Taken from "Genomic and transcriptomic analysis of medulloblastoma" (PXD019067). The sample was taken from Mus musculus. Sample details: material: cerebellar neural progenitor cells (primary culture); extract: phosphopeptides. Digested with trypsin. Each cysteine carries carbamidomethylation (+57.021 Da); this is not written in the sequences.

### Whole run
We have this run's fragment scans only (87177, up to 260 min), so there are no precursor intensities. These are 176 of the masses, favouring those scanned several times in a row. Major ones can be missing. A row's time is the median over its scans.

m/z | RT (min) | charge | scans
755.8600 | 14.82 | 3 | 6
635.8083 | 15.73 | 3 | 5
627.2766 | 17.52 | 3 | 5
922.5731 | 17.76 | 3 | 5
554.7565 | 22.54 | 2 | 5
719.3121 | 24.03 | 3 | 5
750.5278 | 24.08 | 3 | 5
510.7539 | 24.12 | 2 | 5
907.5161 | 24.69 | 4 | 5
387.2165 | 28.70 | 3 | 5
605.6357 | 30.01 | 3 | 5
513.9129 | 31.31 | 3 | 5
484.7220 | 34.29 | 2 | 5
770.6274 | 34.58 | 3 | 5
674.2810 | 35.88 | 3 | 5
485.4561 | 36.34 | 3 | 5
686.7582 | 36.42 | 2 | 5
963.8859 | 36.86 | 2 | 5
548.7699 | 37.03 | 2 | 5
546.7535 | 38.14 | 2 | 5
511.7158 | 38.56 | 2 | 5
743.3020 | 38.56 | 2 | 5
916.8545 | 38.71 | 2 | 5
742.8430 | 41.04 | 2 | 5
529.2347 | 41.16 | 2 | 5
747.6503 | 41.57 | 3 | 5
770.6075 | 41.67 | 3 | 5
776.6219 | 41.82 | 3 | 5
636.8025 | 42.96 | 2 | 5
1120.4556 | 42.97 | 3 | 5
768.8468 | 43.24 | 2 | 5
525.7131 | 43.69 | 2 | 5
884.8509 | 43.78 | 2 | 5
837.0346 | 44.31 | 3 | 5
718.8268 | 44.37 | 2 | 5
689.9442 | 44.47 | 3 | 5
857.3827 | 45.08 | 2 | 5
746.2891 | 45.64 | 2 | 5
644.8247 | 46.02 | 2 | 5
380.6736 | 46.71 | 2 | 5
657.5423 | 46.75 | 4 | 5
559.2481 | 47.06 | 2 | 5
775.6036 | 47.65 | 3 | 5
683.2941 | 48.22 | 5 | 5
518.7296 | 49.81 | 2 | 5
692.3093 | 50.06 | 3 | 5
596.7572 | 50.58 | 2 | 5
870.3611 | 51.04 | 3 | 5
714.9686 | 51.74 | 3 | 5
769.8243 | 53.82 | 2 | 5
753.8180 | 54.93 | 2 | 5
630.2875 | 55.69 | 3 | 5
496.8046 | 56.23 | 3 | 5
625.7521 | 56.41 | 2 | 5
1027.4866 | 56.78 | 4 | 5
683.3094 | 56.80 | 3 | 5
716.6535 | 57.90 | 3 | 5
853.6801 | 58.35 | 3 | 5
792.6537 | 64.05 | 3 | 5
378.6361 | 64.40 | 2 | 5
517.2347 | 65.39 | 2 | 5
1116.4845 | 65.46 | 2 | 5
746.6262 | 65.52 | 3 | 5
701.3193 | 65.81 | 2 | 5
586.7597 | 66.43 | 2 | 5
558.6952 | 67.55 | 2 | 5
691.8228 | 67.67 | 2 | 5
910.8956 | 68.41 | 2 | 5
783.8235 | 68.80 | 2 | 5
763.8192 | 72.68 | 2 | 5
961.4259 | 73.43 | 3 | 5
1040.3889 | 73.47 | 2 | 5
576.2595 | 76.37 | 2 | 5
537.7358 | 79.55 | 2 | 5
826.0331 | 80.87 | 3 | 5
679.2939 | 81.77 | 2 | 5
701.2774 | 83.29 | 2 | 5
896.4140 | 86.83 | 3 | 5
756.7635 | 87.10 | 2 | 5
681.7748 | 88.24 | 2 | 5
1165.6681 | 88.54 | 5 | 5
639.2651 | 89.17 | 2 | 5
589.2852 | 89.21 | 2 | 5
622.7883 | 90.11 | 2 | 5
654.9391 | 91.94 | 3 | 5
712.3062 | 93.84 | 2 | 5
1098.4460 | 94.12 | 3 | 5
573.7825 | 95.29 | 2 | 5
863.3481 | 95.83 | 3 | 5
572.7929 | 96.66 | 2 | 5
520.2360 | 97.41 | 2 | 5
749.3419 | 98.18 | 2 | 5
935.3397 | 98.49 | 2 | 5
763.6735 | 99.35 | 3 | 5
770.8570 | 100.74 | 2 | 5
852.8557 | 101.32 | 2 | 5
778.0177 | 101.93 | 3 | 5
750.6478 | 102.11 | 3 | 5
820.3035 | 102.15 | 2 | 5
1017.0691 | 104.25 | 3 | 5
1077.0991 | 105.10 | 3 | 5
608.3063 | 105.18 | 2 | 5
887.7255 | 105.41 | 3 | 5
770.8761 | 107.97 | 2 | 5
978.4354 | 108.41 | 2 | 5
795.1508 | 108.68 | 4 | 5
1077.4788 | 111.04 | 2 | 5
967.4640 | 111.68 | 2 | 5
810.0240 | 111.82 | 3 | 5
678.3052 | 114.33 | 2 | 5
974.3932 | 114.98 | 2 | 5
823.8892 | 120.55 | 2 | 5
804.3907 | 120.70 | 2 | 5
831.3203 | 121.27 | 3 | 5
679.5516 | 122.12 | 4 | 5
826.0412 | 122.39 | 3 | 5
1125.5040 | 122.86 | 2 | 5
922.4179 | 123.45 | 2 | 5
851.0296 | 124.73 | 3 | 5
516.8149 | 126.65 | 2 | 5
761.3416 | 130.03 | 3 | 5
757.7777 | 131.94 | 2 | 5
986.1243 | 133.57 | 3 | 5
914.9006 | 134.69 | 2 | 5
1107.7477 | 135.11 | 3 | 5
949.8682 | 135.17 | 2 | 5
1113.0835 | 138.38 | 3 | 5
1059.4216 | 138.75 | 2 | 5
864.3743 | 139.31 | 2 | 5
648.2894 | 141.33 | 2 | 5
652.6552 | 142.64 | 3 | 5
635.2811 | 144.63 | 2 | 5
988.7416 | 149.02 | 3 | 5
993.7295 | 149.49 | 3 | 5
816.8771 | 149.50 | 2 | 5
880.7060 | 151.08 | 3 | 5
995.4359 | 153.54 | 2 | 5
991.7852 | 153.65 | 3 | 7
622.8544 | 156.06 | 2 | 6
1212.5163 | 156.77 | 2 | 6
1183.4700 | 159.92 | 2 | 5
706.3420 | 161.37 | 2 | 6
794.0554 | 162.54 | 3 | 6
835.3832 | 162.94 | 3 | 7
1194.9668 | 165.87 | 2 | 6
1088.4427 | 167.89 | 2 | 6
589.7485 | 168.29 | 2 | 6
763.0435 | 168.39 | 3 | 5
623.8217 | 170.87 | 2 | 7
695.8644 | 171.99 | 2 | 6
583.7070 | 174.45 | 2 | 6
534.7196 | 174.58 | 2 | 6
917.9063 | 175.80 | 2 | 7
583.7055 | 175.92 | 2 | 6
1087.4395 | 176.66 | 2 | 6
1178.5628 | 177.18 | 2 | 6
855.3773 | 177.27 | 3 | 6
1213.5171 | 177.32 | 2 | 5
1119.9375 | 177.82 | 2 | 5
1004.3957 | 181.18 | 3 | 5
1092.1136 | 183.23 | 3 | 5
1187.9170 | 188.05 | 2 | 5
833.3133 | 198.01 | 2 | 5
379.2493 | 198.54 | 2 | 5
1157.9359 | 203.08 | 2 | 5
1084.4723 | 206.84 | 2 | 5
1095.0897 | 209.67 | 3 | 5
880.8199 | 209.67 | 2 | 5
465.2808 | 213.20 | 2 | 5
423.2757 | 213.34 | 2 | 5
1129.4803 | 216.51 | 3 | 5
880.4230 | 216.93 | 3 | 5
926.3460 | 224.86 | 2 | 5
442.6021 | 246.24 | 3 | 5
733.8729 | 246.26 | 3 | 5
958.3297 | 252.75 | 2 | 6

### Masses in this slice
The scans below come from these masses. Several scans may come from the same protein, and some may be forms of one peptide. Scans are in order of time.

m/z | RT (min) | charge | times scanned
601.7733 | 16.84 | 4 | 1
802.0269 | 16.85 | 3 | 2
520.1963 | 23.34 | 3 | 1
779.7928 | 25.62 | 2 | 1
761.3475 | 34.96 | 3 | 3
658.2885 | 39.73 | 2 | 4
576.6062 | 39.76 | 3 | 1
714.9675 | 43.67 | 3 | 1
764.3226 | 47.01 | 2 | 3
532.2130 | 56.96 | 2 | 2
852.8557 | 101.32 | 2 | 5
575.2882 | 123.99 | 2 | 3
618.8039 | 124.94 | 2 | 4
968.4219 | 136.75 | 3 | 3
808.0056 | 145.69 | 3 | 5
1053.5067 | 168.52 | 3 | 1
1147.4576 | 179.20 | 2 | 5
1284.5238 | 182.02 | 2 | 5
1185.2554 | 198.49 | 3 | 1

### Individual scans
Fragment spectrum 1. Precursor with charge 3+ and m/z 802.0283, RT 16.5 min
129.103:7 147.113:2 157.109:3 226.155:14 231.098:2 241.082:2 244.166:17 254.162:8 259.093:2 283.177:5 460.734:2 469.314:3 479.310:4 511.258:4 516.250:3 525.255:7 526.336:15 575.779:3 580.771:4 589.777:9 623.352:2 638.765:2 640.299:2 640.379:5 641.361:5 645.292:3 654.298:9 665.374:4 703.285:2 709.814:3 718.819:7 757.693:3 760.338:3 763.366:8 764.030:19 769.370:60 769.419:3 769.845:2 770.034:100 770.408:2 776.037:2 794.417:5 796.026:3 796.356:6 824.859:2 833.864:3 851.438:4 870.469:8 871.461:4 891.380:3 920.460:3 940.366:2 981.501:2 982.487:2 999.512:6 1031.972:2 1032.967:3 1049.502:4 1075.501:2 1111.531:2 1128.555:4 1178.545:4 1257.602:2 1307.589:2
Best hit: RPPKGEEGS[Phospho]EEEETENGPKPK [0.99]
Fragment ions:
129.103 y1-H2O
147.113 y1
226.155 y2-H2O
231.098 int ET
241.082 int EE-H2O
244.166 y2
254.162 b2
259.093 int EE
283.177 int PKG
460.734 b9-H3PO4++
469.314 y4
479.310 b4
525.255 b10-H3PO4++
526.336 y5
589.777 b11-H3PO4++
623.352 y6-NH3
638.765 b11++
640.379 y6
654.298 b12-H3PO4++
665.374 b6
703.285 b12++
718.819 b13-H3PO4++
769.370 precursor-H3PO4+++
769.419 y7
794.417 b7
796.026 precursor-H2O+++
796.356 precursor-NH3+++
833.864 b15-H3PO4++
851.438 b8
870.469 y8
920.460 b9-H3PO4
981.501 y9-H2O
982.487 y9-NH3
999.512 y9
1031.972 b19-H3PO4++
1049.502 b10-H3PO4
1075.501 y20-H3PO4++
1111.531 y10-NH3
1128.555 y10
1178.545 b11-H3PO4
1257.602 y11
1307.589 b12-H3PO4

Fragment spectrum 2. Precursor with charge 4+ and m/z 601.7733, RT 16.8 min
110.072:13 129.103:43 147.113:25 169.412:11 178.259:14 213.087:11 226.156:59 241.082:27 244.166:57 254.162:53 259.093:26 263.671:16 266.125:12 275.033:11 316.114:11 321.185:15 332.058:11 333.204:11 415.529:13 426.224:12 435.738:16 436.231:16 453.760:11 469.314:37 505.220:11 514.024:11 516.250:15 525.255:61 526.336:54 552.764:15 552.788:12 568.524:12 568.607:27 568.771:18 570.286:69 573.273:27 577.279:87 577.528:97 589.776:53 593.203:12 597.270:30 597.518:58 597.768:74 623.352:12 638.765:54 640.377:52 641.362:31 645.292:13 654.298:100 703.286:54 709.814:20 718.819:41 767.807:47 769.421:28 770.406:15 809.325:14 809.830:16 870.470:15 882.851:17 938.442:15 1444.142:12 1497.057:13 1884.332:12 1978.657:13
The same neutral mass as scan 1, at another charge and at about the same time. Shared peaks include scan 1's b12++, y1, y2, y4, y5, y6, y7 and y8.
Best hit: RPPKGEEGS[Phospho]EEEETENGPKPK [0.99]
Fragment ions:
129.103 y1-H2O
147.113 y1
226.156 y2-H2O
241.082 int EE-H2O
244.166 y2
254.162 b2
259.093 int EE
263.671 y5++
316.114 int GEE
333.204 b3-H2O
426.224 b8++
435.738 y8++
469.314 y4
525.255 b10-H3PO4++
526.336 y5
577.279 precursor-H3PO4++++
577.528 precursor-H3PO4++++ isotope
589.776 b11-H3PO4++
597.270 precursor-H2O++++
597.518 precursor-NH3++++
597.768 precursor-NH3++++ isotope
623.352 y6-NH3
638.765 b11++
640.377 y6
654.298 b12-H3PO4++
703.286 b12++
718.819 b13-H3PO4++
767.807 b13++
769.421 y7
809.325 b14-H2O++
809.830 b14-H2O++ isotope
870.470 y8
882.851 b15++

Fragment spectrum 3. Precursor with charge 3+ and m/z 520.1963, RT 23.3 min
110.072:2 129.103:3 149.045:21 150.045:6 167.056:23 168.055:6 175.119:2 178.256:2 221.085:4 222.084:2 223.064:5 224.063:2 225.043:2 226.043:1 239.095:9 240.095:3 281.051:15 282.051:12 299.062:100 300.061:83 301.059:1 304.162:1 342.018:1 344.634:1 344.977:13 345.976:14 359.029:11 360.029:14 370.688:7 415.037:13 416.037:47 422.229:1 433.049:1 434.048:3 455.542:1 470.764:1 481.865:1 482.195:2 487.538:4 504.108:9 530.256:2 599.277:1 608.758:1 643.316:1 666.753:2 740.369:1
Best hit: KGS[Phospho]WGHES[Phospho]PEER [0.90]
Fragment ions:
110.072 Imm-H
175.119 y1
304.162 y2
487.538 precursor-H3PO4+++
530.256 y4
599.277 y5-H3PO4
666.753 y11-H3PO4++

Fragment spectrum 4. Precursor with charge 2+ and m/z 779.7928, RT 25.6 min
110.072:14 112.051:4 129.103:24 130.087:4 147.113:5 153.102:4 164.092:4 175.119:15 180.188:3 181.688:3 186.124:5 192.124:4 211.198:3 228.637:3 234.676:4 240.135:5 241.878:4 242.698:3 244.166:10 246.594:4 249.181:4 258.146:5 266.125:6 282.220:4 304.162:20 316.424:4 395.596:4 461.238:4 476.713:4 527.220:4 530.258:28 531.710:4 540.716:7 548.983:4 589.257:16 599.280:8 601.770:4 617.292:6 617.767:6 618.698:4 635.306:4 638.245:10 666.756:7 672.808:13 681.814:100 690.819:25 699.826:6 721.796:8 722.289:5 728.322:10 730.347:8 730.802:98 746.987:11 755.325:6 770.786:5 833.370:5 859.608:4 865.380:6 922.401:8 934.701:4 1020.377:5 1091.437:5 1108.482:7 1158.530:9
The same neutral mass as scan 3, at another charge, but 2 min later. Shared peaks include that scan's y1, y2 and y4.
Best hit: KGS[Phospho]WGHES[Phospho]PEER [0.99]
Fragment ions:
110.072 Imm-H
175.119 y1
186.124 b2
304.162 y2
530.258 y4
599.280 y5-H3PO4
635.306 b6-H3PO4
638.245 y10-H3PO4++
666.756 y11-H3PO4++
728.322 y6-H3PO4
730.802 precursor-H3PO4++
770.786 precursor-H2O++
865.380 y7-H3PO4
922.401 y8-H3PO4
1020.377 y8
1108.482 y9-H3PO4

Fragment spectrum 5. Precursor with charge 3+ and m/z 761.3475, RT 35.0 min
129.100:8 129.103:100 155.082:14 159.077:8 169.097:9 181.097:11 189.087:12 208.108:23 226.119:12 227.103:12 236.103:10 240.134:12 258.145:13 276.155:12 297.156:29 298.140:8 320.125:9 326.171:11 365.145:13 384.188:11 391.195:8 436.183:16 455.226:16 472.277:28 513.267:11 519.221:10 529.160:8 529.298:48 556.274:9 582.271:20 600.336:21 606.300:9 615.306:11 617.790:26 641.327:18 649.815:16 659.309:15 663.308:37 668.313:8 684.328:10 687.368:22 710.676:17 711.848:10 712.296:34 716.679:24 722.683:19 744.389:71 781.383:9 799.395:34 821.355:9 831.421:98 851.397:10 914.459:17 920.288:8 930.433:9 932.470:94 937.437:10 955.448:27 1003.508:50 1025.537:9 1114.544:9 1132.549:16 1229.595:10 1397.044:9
Best hit: SEKPAQSASS[Phospho]PEATSGSAGPVEK [0.90] or SEKPAQSAS[Phospho]SPEATSGSAGPVEK [0.05]
The peaks do not settle the modification site.
Fragment ions under the best match:
129.103 y1-H2O
155.082 int GP
159.077 int SA
169.097 int PA
189.087 a2
226.119 int AGP
227.103 int PE
258.145 y2-H2O
276.155 y2
297.156 int PAQ
298.140 int PEA
326.171 int PVE
384.188 int PAQS
391.195 b8-H2O++
455.226 int PAQSA
472.277 y4
513.267 b5
529.298 y5
600.336 y6
606.300 y13-H2O++
615.306 y13++
641.327 b6
649.815 y14-H3PO4++
687.368 y7
744.389 y8
781.383 b8-H2O
799.395 b8
821.355 y17++
831.421 y9
914.459 y10-H2O
932.470 y10
955.448 b10-H3PO4
1003.508 y11
1114.544 y12-H2O
1132.549 y12
1229.595 y13

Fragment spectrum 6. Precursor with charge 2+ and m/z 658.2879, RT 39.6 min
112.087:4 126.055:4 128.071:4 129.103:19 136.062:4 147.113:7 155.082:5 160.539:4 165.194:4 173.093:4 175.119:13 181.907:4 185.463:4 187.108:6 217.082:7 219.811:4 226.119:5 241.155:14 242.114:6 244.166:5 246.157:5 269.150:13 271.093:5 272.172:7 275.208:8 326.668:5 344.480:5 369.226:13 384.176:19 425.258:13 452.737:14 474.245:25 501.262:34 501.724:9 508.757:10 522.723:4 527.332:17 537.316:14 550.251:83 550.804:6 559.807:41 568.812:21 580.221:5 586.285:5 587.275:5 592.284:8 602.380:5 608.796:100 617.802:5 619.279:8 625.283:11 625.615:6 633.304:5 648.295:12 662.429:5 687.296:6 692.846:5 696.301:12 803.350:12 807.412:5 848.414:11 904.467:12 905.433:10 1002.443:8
Best hit: SEPPGSGS[Phospho]PAPPR [0.60] or SEPPGS[Phospho]GSPAPPR [0.40]
The peaks do not settle the modification site.
Fragment ions under the best match:
112.087 Imm-R-NH3
175.119 y1
217.082 b2
242.114 int PGS
272.172 y2
369.226 y3
452.737 y10-H3PO4++
501.262 y11-H3PO4++
501.724 y10++
537.316 y5
550.251 y11++
807.412 y9-H3PO4
904.467 y10-H3PO4
1002.443 y10

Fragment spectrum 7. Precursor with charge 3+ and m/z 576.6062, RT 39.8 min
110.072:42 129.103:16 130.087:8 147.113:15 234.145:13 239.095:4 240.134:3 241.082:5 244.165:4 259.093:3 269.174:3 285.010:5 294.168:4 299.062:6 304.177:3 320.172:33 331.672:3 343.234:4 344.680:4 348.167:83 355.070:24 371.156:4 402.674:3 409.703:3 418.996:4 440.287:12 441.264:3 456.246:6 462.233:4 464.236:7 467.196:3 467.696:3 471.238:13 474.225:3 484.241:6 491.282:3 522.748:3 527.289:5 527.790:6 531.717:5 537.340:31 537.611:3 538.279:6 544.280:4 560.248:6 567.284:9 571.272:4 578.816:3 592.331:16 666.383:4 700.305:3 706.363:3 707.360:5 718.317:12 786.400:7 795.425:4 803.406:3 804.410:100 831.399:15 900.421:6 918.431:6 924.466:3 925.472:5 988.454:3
Best hit: RHTS[Phospho]LEEEEPPPVK [0.60] or RHT[Phospho]SLEEEEPPPVK [0.35]
The peaks do not settle the modification site.
Fragment ions under the best match:
110.072 Imm-H
129.103 y1-H2O
130.087 y1-NH3
147.113 y1
269.174 y5++
294.168 b2
343.234 y3
402.674 b6++
440.287 y4
464.236 b4-H3PO4
467.196 b7++
467.696 b7++ isotope
531.717 b8++
537.340 y5
666.383 y6
706.363 b6-H3PO4
795.425 y7
924.466 y8

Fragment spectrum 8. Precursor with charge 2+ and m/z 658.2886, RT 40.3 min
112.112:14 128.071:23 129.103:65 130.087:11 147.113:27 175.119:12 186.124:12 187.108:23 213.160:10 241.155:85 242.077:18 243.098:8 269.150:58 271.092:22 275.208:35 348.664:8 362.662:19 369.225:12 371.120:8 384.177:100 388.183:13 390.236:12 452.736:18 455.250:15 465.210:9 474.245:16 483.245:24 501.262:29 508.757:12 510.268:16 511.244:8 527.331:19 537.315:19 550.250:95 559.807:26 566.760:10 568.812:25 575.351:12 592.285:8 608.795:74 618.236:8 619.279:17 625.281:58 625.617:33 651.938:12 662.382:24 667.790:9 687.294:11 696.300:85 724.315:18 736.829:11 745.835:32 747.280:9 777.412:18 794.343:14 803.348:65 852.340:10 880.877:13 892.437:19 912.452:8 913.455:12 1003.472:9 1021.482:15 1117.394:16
Best hit: SEPPGSGS[Phospho]PAPPR [0.55] or SEPPGS[Phospho]GSPAPPR [0.35]
The peaks do not settle the modification site.
Fragment ions under the best match:
175.119 y1
369.225 y3
452.736 y10-H3PO4++
501.262 y11-H3PO4++
537.315 y5
550.250 y11++
687.294 y6-NH3

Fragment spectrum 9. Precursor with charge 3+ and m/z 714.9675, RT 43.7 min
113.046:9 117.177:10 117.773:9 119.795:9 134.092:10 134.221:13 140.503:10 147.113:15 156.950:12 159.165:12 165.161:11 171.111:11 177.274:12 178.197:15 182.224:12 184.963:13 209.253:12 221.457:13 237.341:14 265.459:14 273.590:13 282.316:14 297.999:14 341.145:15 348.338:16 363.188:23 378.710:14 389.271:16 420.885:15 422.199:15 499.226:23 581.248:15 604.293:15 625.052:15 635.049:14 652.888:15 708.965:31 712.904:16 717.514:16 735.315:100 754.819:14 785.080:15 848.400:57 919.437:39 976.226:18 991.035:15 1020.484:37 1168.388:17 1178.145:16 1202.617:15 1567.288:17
Best hit: TGRDS[Phospho]PENGETAIGAEDSEK [0.75] or T[Phospho]GRDSPENGETAIGAEDSEK [0.15]
The peaks do not settle the modification site.
Fragment ions under the best match:
147.113 y1
341.145 int PEN
363.188 y3
499.226 b5-H3PO4
708.965 precursor-H2O+++
735.315 y7
848.400 y8
919.437 y9
1020.484 y10

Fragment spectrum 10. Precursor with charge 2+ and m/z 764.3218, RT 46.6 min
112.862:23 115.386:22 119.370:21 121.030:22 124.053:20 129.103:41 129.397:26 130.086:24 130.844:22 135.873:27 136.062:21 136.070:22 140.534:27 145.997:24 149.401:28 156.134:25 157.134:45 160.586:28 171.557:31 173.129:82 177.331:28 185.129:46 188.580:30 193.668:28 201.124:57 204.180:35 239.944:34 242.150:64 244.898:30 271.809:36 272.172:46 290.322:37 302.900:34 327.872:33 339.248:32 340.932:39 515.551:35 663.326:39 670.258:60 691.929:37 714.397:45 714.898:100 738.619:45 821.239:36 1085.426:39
Best hit: ALEEGDGSVSGSS[Phospho]PR [0.75] or ALEEGDGSVS[Phospho]GSSPR [0.05] or ALEEGDGSVSGS[Phospho]SPR [0.05]
The peaks do not settle the modification site.
Fragment ions under the best match:
157.134 a2
185.129 b2
272.172 y2
670.258 y6
1085.426 y11

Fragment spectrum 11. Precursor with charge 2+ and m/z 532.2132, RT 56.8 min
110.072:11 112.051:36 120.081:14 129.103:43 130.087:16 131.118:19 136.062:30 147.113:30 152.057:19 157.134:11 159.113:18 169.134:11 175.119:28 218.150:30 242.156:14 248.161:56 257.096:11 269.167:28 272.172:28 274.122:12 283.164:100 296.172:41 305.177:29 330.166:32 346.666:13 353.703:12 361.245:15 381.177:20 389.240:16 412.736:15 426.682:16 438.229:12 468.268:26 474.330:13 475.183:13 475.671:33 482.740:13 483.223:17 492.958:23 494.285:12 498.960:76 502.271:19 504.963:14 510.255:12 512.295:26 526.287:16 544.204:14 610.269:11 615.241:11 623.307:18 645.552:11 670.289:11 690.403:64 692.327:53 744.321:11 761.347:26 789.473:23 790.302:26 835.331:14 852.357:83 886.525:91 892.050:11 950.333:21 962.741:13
Best hit: ICS[Phospho]FEEAK [0.90]
Fragment ions:
120.081 Imm-F
129.103 y1-H2O
130.087 y1-NH3
147.113 y1
218.150 y2
274.122 b2
330.166 y3-NH3
346.666 y6-H3PO4++
426.682 y7-H3PO4++
475.671 y7++
483.223 precursor-H3PO4++
623.307 y5
692.327 y6-H3PO4
790.302 y6
852.357 y7-H3PO4
950.333 y7

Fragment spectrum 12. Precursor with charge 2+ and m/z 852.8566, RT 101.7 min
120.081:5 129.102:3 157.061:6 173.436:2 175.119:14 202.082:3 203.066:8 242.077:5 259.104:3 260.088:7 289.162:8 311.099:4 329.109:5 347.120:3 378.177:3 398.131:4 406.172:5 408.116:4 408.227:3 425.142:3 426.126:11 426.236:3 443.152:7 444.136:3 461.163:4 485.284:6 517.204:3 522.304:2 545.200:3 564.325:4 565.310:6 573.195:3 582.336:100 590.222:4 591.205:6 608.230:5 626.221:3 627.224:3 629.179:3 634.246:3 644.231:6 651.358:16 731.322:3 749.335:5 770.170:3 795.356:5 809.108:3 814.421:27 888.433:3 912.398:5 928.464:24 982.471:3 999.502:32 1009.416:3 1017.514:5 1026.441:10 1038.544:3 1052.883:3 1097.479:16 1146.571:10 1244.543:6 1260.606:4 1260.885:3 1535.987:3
Best hit: SDGSNFANYS[Phospho]PPVNR [0.99]
Fragment ions:
120.081 Imm-F
175.119 y1
202.082 int SN
203.066 b2
242.077 b3-H2O
259.104 int GSN
260.088 b3
289.162 y2
329.109 b4-H2O
347.120 b4
406.172 int GSNF
408.227 int PPVN
443.152 b5-H2O
444.136 b5-NH3
461.163 b5
485.284 y4
565.310 y5-NH3
582.336 y5
590.222 b6-H2O
591.205 b6-NH3
608.230 b6
651.358 y6-H3PO4
731.322 y6-H2O
749.335 y6
814.421 y7-H3PO4
912.398 y7
928.464 y8-H3PO4
999.502 y9-H3PO4
1009.416 y8-NH3
1026.441 y8
1097.479 y9
1146.571 y10-H3PO4
1244.543 y10
1260.606 y11-H3PO4

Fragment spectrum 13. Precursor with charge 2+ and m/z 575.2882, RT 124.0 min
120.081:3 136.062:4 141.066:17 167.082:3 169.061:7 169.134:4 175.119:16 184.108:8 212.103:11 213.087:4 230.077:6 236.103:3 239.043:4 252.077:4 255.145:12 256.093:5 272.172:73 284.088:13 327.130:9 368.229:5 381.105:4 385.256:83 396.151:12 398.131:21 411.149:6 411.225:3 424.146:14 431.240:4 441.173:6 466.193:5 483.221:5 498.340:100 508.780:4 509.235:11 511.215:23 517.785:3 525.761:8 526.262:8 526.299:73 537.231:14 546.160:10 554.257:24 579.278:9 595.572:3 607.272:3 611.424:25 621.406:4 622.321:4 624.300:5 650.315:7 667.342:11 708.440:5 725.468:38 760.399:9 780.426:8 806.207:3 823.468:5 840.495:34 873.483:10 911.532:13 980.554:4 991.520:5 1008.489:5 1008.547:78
Best hit: AS[Phospho]ADNLILPR [0.99]
Fragment ions:
141.066 b2-H3PO4
175.119 y1
212.103 b3-H3PO4
230.077 int DN
239.043 b2
255.145 y2-NH3
272.172 y2
327.130 b4-H3PO4
368.229 y3-NH3
385.256 y3
441.173 b5-H3PO4
498.340 y4
526.299 precursor-H3PO4++
554.257 b6-H3PO4
611.424 y5
667.342 b7-H3PO4
708.440 y6-NH3
725.468 y6
780.426 b8-H3PO4
823.468 y7-NH3
840.495 y7
911.532 y8
980.554 y9-H3PO4

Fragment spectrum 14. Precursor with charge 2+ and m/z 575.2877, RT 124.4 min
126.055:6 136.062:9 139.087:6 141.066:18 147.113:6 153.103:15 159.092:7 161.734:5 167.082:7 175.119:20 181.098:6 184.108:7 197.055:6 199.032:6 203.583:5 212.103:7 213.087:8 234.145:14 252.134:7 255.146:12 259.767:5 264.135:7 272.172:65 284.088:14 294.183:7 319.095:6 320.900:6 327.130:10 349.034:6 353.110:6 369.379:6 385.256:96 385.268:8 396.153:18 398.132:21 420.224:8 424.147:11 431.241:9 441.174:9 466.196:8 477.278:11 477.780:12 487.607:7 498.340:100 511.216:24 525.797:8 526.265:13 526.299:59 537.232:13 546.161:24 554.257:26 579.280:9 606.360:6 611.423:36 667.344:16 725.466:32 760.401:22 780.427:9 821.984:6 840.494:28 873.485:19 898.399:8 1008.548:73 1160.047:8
The same precursor as scan 13 and at about the same time. The peaks in common include scan 13's y1, y2, y3, y4, y5, y6 and y7.
Best hit: AS[Phospho]ADNLILPR [0.99]
Fragment ions:
141.066 b2-H3PO4
175.119 y1
212.103 b3-H3PO4
255.146 y2-NH3
272.172 y2
327.130 b4-H3PO4
385.256 y3
441.174 b5-H3PO4
498.340 y4
526.299 precursor-H3PO4++
554.257 b6-H3PO4
611.423 y5
667.344 b7-H3PO4
725.466 y6
780.427 b8-H3PO4
840.494 y7

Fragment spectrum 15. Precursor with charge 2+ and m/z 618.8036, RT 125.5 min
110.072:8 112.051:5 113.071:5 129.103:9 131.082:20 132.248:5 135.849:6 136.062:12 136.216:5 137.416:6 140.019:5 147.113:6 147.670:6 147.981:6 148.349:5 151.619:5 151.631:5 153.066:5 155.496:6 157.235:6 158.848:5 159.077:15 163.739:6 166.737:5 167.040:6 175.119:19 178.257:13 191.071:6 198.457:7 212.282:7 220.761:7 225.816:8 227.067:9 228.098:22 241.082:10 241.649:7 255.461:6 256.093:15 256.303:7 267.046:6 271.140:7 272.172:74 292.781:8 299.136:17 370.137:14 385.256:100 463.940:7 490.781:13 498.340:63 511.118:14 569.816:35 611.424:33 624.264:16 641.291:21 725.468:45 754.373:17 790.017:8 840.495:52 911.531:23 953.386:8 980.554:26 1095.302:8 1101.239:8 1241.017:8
Compared with scan 13, the neutral mass is about 87.03 Da heavier. Recurring here: that scan's y1, y2, y3, y4, y5, y6, y7 and y8.
Best hit: SAS[Phospho]ADNLILPR [0.99]
Fragment ions:
131.082 a2
159.077 b2
175.119 y1
228.098 b3-H3PO4
272.172 y2
299.136 b4-H3PO4
385.256 y3
490.781 y9-H3PO4++
498.340 y4
569.816 precursor-H3PO4++
611.424 y5
641.291 b7-H3PO4
725.468 y6
754.373 b8-H3PO4
840.495 y7
911.531 y8
980.554 y9-H3PO4

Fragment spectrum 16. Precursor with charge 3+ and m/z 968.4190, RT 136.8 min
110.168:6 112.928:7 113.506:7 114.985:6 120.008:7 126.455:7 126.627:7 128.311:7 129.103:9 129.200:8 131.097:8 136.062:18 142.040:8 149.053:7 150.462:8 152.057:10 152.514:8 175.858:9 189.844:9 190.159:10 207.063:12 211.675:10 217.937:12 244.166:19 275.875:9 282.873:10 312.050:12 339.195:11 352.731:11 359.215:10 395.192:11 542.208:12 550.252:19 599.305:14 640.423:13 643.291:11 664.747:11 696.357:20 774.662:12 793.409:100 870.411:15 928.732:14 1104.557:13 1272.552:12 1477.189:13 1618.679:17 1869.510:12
Best hit: SSDAPFGHQFSEEAAGPLS[Phospho]DPPPEEPK [0.60]
Fragment ions:
129.103 y1-H2O
244.166 y2
550.252 int PPPEE
599.305 y5
643.291 y11++
696.357 y6
793.409 y7
1618.679 b16

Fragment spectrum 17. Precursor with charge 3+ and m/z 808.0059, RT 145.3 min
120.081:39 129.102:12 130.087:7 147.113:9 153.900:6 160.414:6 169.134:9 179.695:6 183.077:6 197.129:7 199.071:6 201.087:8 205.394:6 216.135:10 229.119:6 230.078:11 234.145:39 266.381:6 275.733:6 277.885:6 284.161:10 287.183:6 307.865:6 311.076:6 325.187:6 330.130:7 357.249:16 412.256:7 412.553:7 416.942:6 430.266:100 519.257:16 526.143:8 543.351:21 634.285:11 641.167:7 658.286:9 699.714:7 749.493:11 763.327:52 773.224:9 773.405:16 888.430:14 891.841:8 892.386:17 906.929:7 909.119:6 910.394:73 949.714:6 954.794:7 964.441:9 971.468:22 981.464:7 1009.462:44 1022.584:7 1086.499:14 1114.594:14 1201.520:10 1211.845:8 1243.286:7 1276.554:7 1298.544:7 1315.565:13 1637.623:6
Best hit: KGGEFDEFVNDDT[Phospho]DDDLPVSK [0.99]
Fragment ions:
120.081 Imm-F
129.102 y1-H2O
130.087 y1-NH3
147.113 y1
169.134 int PV-CO
197.129 int PV
216.135 y2-H2O
229.119 int DL
230.078 int ND
234.145 y2
284.161 int PVS
412.256 y4-H2O
430.266 y4
519.257 b5
543.351 y5
634.285 b6
658.286 y12-H3PO4++
763.327 b7
773.405 y7
888.430 y8
892.386 b8-H2O
910.394 b8
971.468 y9-H3PO4
981.464 a9
1009.462 b9
1086.499 y10-H3PO4
1201.520 y11-H3PO4
1315.565 y12-H3PO4

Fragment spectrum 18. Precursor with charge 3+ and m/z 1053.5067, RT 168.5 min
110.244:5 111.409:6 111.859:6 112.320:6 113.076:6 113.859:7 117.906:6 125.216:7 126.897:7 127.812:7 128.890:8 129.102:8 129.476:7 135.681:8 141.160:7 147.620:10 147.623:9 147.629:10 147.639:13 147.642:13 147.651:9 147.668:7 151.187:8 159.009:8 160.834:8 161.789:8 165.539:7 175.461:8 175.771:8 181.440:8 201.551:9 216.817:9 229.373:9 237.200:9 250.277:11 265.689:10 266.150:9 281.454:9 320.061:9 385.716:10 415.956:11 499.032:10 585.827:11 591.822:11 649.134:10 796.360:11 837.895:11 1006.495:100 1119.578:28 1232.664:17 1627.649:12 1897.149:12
Best hit: SKAPGS[Phospho]PVSSLSADQASSSTLLPLNSGEFSR isolated at M+1 [0.25] or S[Phospho]KAPGSPVSSLSADQASSSTLLPLNSGEFSR isolated at M+1 [0.15]
The peaks do not settle the modification site.
Fragment ions under the best match:
796.360 y7
1006.495 y9
1119.578 y10
1232.664 y11

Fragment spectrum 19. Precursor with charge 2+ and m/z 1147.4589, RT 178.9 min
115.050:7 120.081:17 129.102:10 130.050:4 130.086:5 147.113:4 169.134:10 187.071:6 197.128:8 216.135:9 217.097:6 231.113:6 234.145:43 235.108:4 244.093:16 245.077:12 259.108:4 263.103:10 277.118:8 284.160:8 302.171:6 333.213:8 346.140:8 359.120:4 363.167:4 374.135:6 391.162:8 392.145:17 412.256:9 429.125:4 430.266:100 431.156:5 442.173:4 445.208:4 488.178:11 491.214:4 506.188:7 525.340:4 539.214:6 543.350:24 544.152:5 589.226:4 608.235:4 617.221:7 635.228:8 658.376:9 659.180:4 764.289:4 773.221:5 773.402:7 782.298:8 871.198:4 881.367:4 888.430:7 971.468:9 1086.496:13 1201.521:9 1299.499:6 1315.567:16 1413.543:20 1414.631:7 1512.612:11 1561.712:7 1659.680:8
Against scan 17, the neutral mass is about 128.09 Da lighter. Shared peaks include that scan's y1, y2, y4, y5, y7 and y8. Moved by the same mass: scan 17's b5 to 391.162 (b4 here), b6 to 506.188 (b5 here), b7 to 635.228 (b6 here), b8 to 782.298 (b7 here), b9 to 881.367 (b8 here).
Best hit: GGEFDEFVNDDT[Phospho]DDDLPVSK [0.99]
Fragment ions:
115.050 b2
120.081 Imm-F
129.102 y1-H2O
130.086 y1-NH3
147.113 y1
169.134 int PV-CO
187.071 int GE
197.128 int PV
216.135 y2-H2O
234.145 y2
235.108 int FD-CO
244.093 b3
245.077 int DE
259.108 int EF-H2O
263.103 int FD
277.118 int EF
284.160 int PVS
333.213 y3
363.167 a4
374.135 int EFD-H2O
391.162 b4
392.145 int EFD
412.256 y4-H2O
430.266 y4
488.178 b5-H2O
491.214 int DEFV
506.188 b5
525.340 y5-H2O
539.214 int FDEF
543.350 y5
617.221 b6-H2O
635.228 b6
658.376 y6
764.289 b7-H2O
773.402 y7
782.298 b7
881.367 b8
888.430 y8
971.468 y9-H3PO4
1086.496 y10-H3PO4
1201.521 y11-H3PO4
1299.499 y11
1315.567 y12-H3PO4
1413.543 y12
1414.631 y13-H3PO4
1512.612 y13
1561.712 y14-H3PO4
1659.680 y14

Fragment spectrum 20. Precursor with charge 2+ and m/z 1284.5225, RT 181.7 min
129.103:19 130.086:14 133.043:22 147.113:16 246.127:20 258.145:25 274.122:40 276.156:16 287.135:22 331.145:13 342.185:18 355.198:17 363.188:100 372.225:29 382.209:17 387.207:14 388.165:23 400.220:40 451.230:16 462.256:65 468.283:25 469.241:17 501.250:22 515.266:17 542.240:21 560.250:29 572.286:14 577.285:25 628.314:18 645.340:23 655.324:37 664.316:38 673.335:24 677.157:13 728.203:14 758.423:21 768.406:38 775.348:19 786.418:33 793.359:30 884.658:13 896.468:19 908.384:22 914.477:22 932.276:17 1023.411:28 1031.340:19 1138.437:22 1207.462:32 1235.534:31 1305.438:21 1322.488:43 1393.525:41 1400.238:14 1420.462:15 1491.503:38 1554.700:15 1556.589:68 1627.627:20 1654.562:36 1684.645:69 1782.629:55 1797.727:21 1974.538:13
Best hit: ATGGLCLLGAYADS[Phospho]DDDESDVSEK [0.99]
Fragment ions:
129.103 y1-H2O
130.086 y1-NH3
133.043 Imm-C(cam)
147.113 y1
246.127 int LC-CO
258.145 y2-H2O
274.122 int LC
276.156 y2
287.135 b4
331.145 int GLC
363.188 y3
372.225 a5
382.209 b5-H2O
387.207 int LCL
388.165 int GGLC
400.220 b5
462.256 y4
542.240 b6-H2O
560.250 b6
577.285 y5
645.340 a7
655.324 b7-H2O
664.316 y6
673.335 b7
758.423 a8
768.406 b8-H2O
775.348 y7-H2O
786.418 b8
793.359 y7
896.468 b10-H2O
908.384 y8
914.477 b10
1023.411 y9
1138.437 y10
1207.462 y11-H3PO4
1235.534 precursor-H3PO4++
1305.438 y11
1322.488 y12-H3PO4
1393.525 y13-H3PO4
1420.462 y12
1491.503 y13
1556.589 y14-H3PO4
1627.627 y15-H3PO4
1654.562 y14
1684.645 y16-H3PO4
1782.629 y16
1797.727 y17-H3PO4

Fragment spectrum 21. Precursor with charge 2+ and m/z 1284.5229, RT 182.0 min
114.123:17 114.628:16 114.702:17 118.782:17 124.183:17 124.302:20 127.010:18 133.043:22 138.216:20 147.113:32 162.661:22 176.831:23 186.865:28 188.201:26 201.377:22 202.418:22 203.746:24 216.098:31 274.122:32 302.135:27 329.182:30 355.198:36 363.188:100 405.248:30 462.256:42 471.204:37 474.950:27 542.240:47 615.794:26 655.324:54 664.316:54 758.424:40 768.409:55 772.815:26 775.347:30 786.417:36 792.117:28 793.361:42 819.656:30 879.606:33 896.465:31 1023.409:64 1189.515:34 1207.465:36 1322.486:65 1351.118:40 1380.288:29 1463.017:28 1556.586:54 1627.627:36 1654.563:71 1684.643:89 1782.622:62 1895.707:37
Same precursor as scan 20 and at about the same time. Recurring here: scan 20's y1, y3, y4, y6, y7, y9, y14 and y16.
Best hit: ATGGLCLLGAYADS[Phospho]DDDESDVSEK [0.99]
Fragment ions:
133.043 Imm-C(cam)
147.113 y1
216.098 int TGG
274.122 int LC
302.135 int SDV
329.182 int TGGL
363.188 y3
462.256 y4
542.240 b6-H2O
655.324 b7-H2O
664.316 y6
758.424 a8
768.409 b8-H2O
775.347 y7-H2O
786.417 b8
793.361 y7
896.465 b10-H2O
1023.409 y9
1207.465 y11-H3PO4
1322.486 y12-H3PO4
1556.586 y14-H3PO4
1627.627 y15-H3PO4
1654.563 y14
1684.643 y16-H3PO4
1782.622 y16
1895.707 y17

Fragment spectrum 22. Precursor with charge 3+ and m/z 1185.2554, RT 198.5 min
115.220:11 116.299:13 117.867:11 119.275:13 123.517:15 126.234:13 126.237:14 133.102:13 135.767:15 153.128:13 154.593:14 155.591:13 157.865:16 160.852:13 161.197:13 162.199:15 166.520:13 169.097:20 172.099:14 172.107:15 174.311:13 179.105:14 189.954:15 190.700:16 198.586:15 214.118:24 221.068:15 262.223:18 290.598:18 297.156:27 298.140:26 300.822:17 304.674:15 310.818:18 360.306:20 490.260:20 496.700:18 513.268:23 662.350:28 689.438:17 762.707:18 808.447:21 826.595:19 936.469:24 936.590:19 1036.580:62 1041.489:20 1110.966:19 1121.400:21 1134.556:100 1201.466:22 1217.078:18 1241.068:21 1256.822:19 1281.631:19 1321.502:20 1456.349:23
Best hit: VNIADPDIQSEVSVQSPEAIAQQPAQVLSQS[Phospho]PK [0.45] or VNIADPDIQSEVSVQSPEAIAQQPAQVLS[Phospho]QSPK [0.10]
The peaks do not settle the modification site.
Fragment ions under the best match:
214.118 b2
297.156 int QPA
298.140 int PEA
513.268 b5
936.469 y17++
1036.580 y10-H3PO4
1134.556 y10
1281.631 b12

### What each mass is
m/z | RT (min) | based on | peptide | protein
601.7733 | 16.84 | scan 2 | RPPKGEEGS[Phospho]EEEETENGPKPK | Ctr9
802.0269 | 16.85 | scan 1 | RPPKGEEGS[Phospho]EEEETENGPKPK | Ctr9
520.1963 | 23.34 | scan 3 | KGS[Phospho]WGHES[Phospho]PEER | Gpatch8
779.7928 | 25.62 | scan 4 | KGS[Phospho]WGHES[Phospho]PEER | Gpatch8
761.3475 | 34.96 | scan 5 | SEKPAQSASS[Phospho]PEATSGSAGPVEK (site uncertain) | Nsd3
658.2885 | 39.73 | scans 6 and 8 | SEPPGSGS[Phospho]PAPPR (site uncertain) | Gpatch8
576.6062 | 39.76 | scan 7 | RHTS[Phospho]LEEEEPPPVK (site uncertain) | Nsd3
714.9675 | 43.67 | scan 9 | TGRDS[Phospho]PENGETAIGAEDSEK (site uncertain) | Fnbp4
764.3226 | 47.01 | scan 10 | ALEEGDGSVSGSS[Phospho]PR (site uncertain) | Fnbp4
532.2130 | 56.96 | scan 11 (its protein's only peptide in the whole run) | ICS[Phospho]FEEAK | Ppp3cb (rests on one peptide)
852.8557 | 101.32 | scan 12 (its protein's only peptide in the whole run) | SDGSNFANYS[Phospho]PPVNR | Stambpl1 (rests on one peptide)
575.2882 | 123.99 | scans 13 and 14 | AS[Phospho]ADNLILPR | Ccny
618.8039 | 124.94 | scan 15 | SAS[Phospho]ADNLILPR | Ccny
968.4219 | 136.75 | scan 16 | SSDAPFGHQFSEEAAGPLS[Phospho]DPPPEEPK (uncertain) | Gpatch8, if the peptide is right
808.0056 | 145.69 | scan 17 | KGGEFDEFVNDDT[Phospho]DDDLPVSK | Ctr9
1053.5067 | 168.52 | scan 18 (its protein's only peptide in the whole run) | SKAPGS[Phospho]PVSSLSADQASSSTLLPLNSGEFSR isolated at M+1 (only a guess) | Aspscr1, if the peptide is right (rests on one peptide)
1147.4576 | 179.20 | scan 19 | GGEFDEFVNDDT[Phospho]DDDLPVSK | Ctr9
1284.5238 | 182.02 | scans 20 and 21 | ATGGLCLLGAYADS[Phospho]DDDESDVSEK | Fnbp4
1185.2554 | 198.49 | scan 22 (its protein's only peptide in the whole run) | VNIADPDIQSEVSVQSPEAIAQQPAQVLSQS[Phospho]PK (only a guess) | Recql4, if the peptide is right (rests on one peptide)

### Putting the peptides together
- Scans 1, 2, 17 and 19: 3 peptides of RNA polymerase-associated protein CTR9 homolog (Ctr9, Q62018). These scans cover residues 913-933 and 962-982 of its 1173 residues.
- Scans 3, 4, 6 and 8: 2 peptides of G patch domain-containing protein 8 (Gpatch8, A2A6A1). These scans cover residues 728-740 and 1011-1022 of its 1505 residues. Scan 16 may belong here too.
- Scans 5 and 7: 2 peptides of Histone-lysine N-methyltransferase NSD3 (Nsd3, Q6P2L6). These scans cover residues 454-467 and 552-574 of its 1439 residues.
- Scans 9, 10, 20 and 21: 3 peptides of Formin-binding protein 4 (Fnbp4, Q6ZQ03). These scans cover residues 107-130, 428-442 and 483-502 of its 1031 residues.
- Scans 13, 14 and 15: 2 peptides of Cyclin-Y (Ccny, Q8BGU5). These scans cover residues 324-334 of its 341 residues.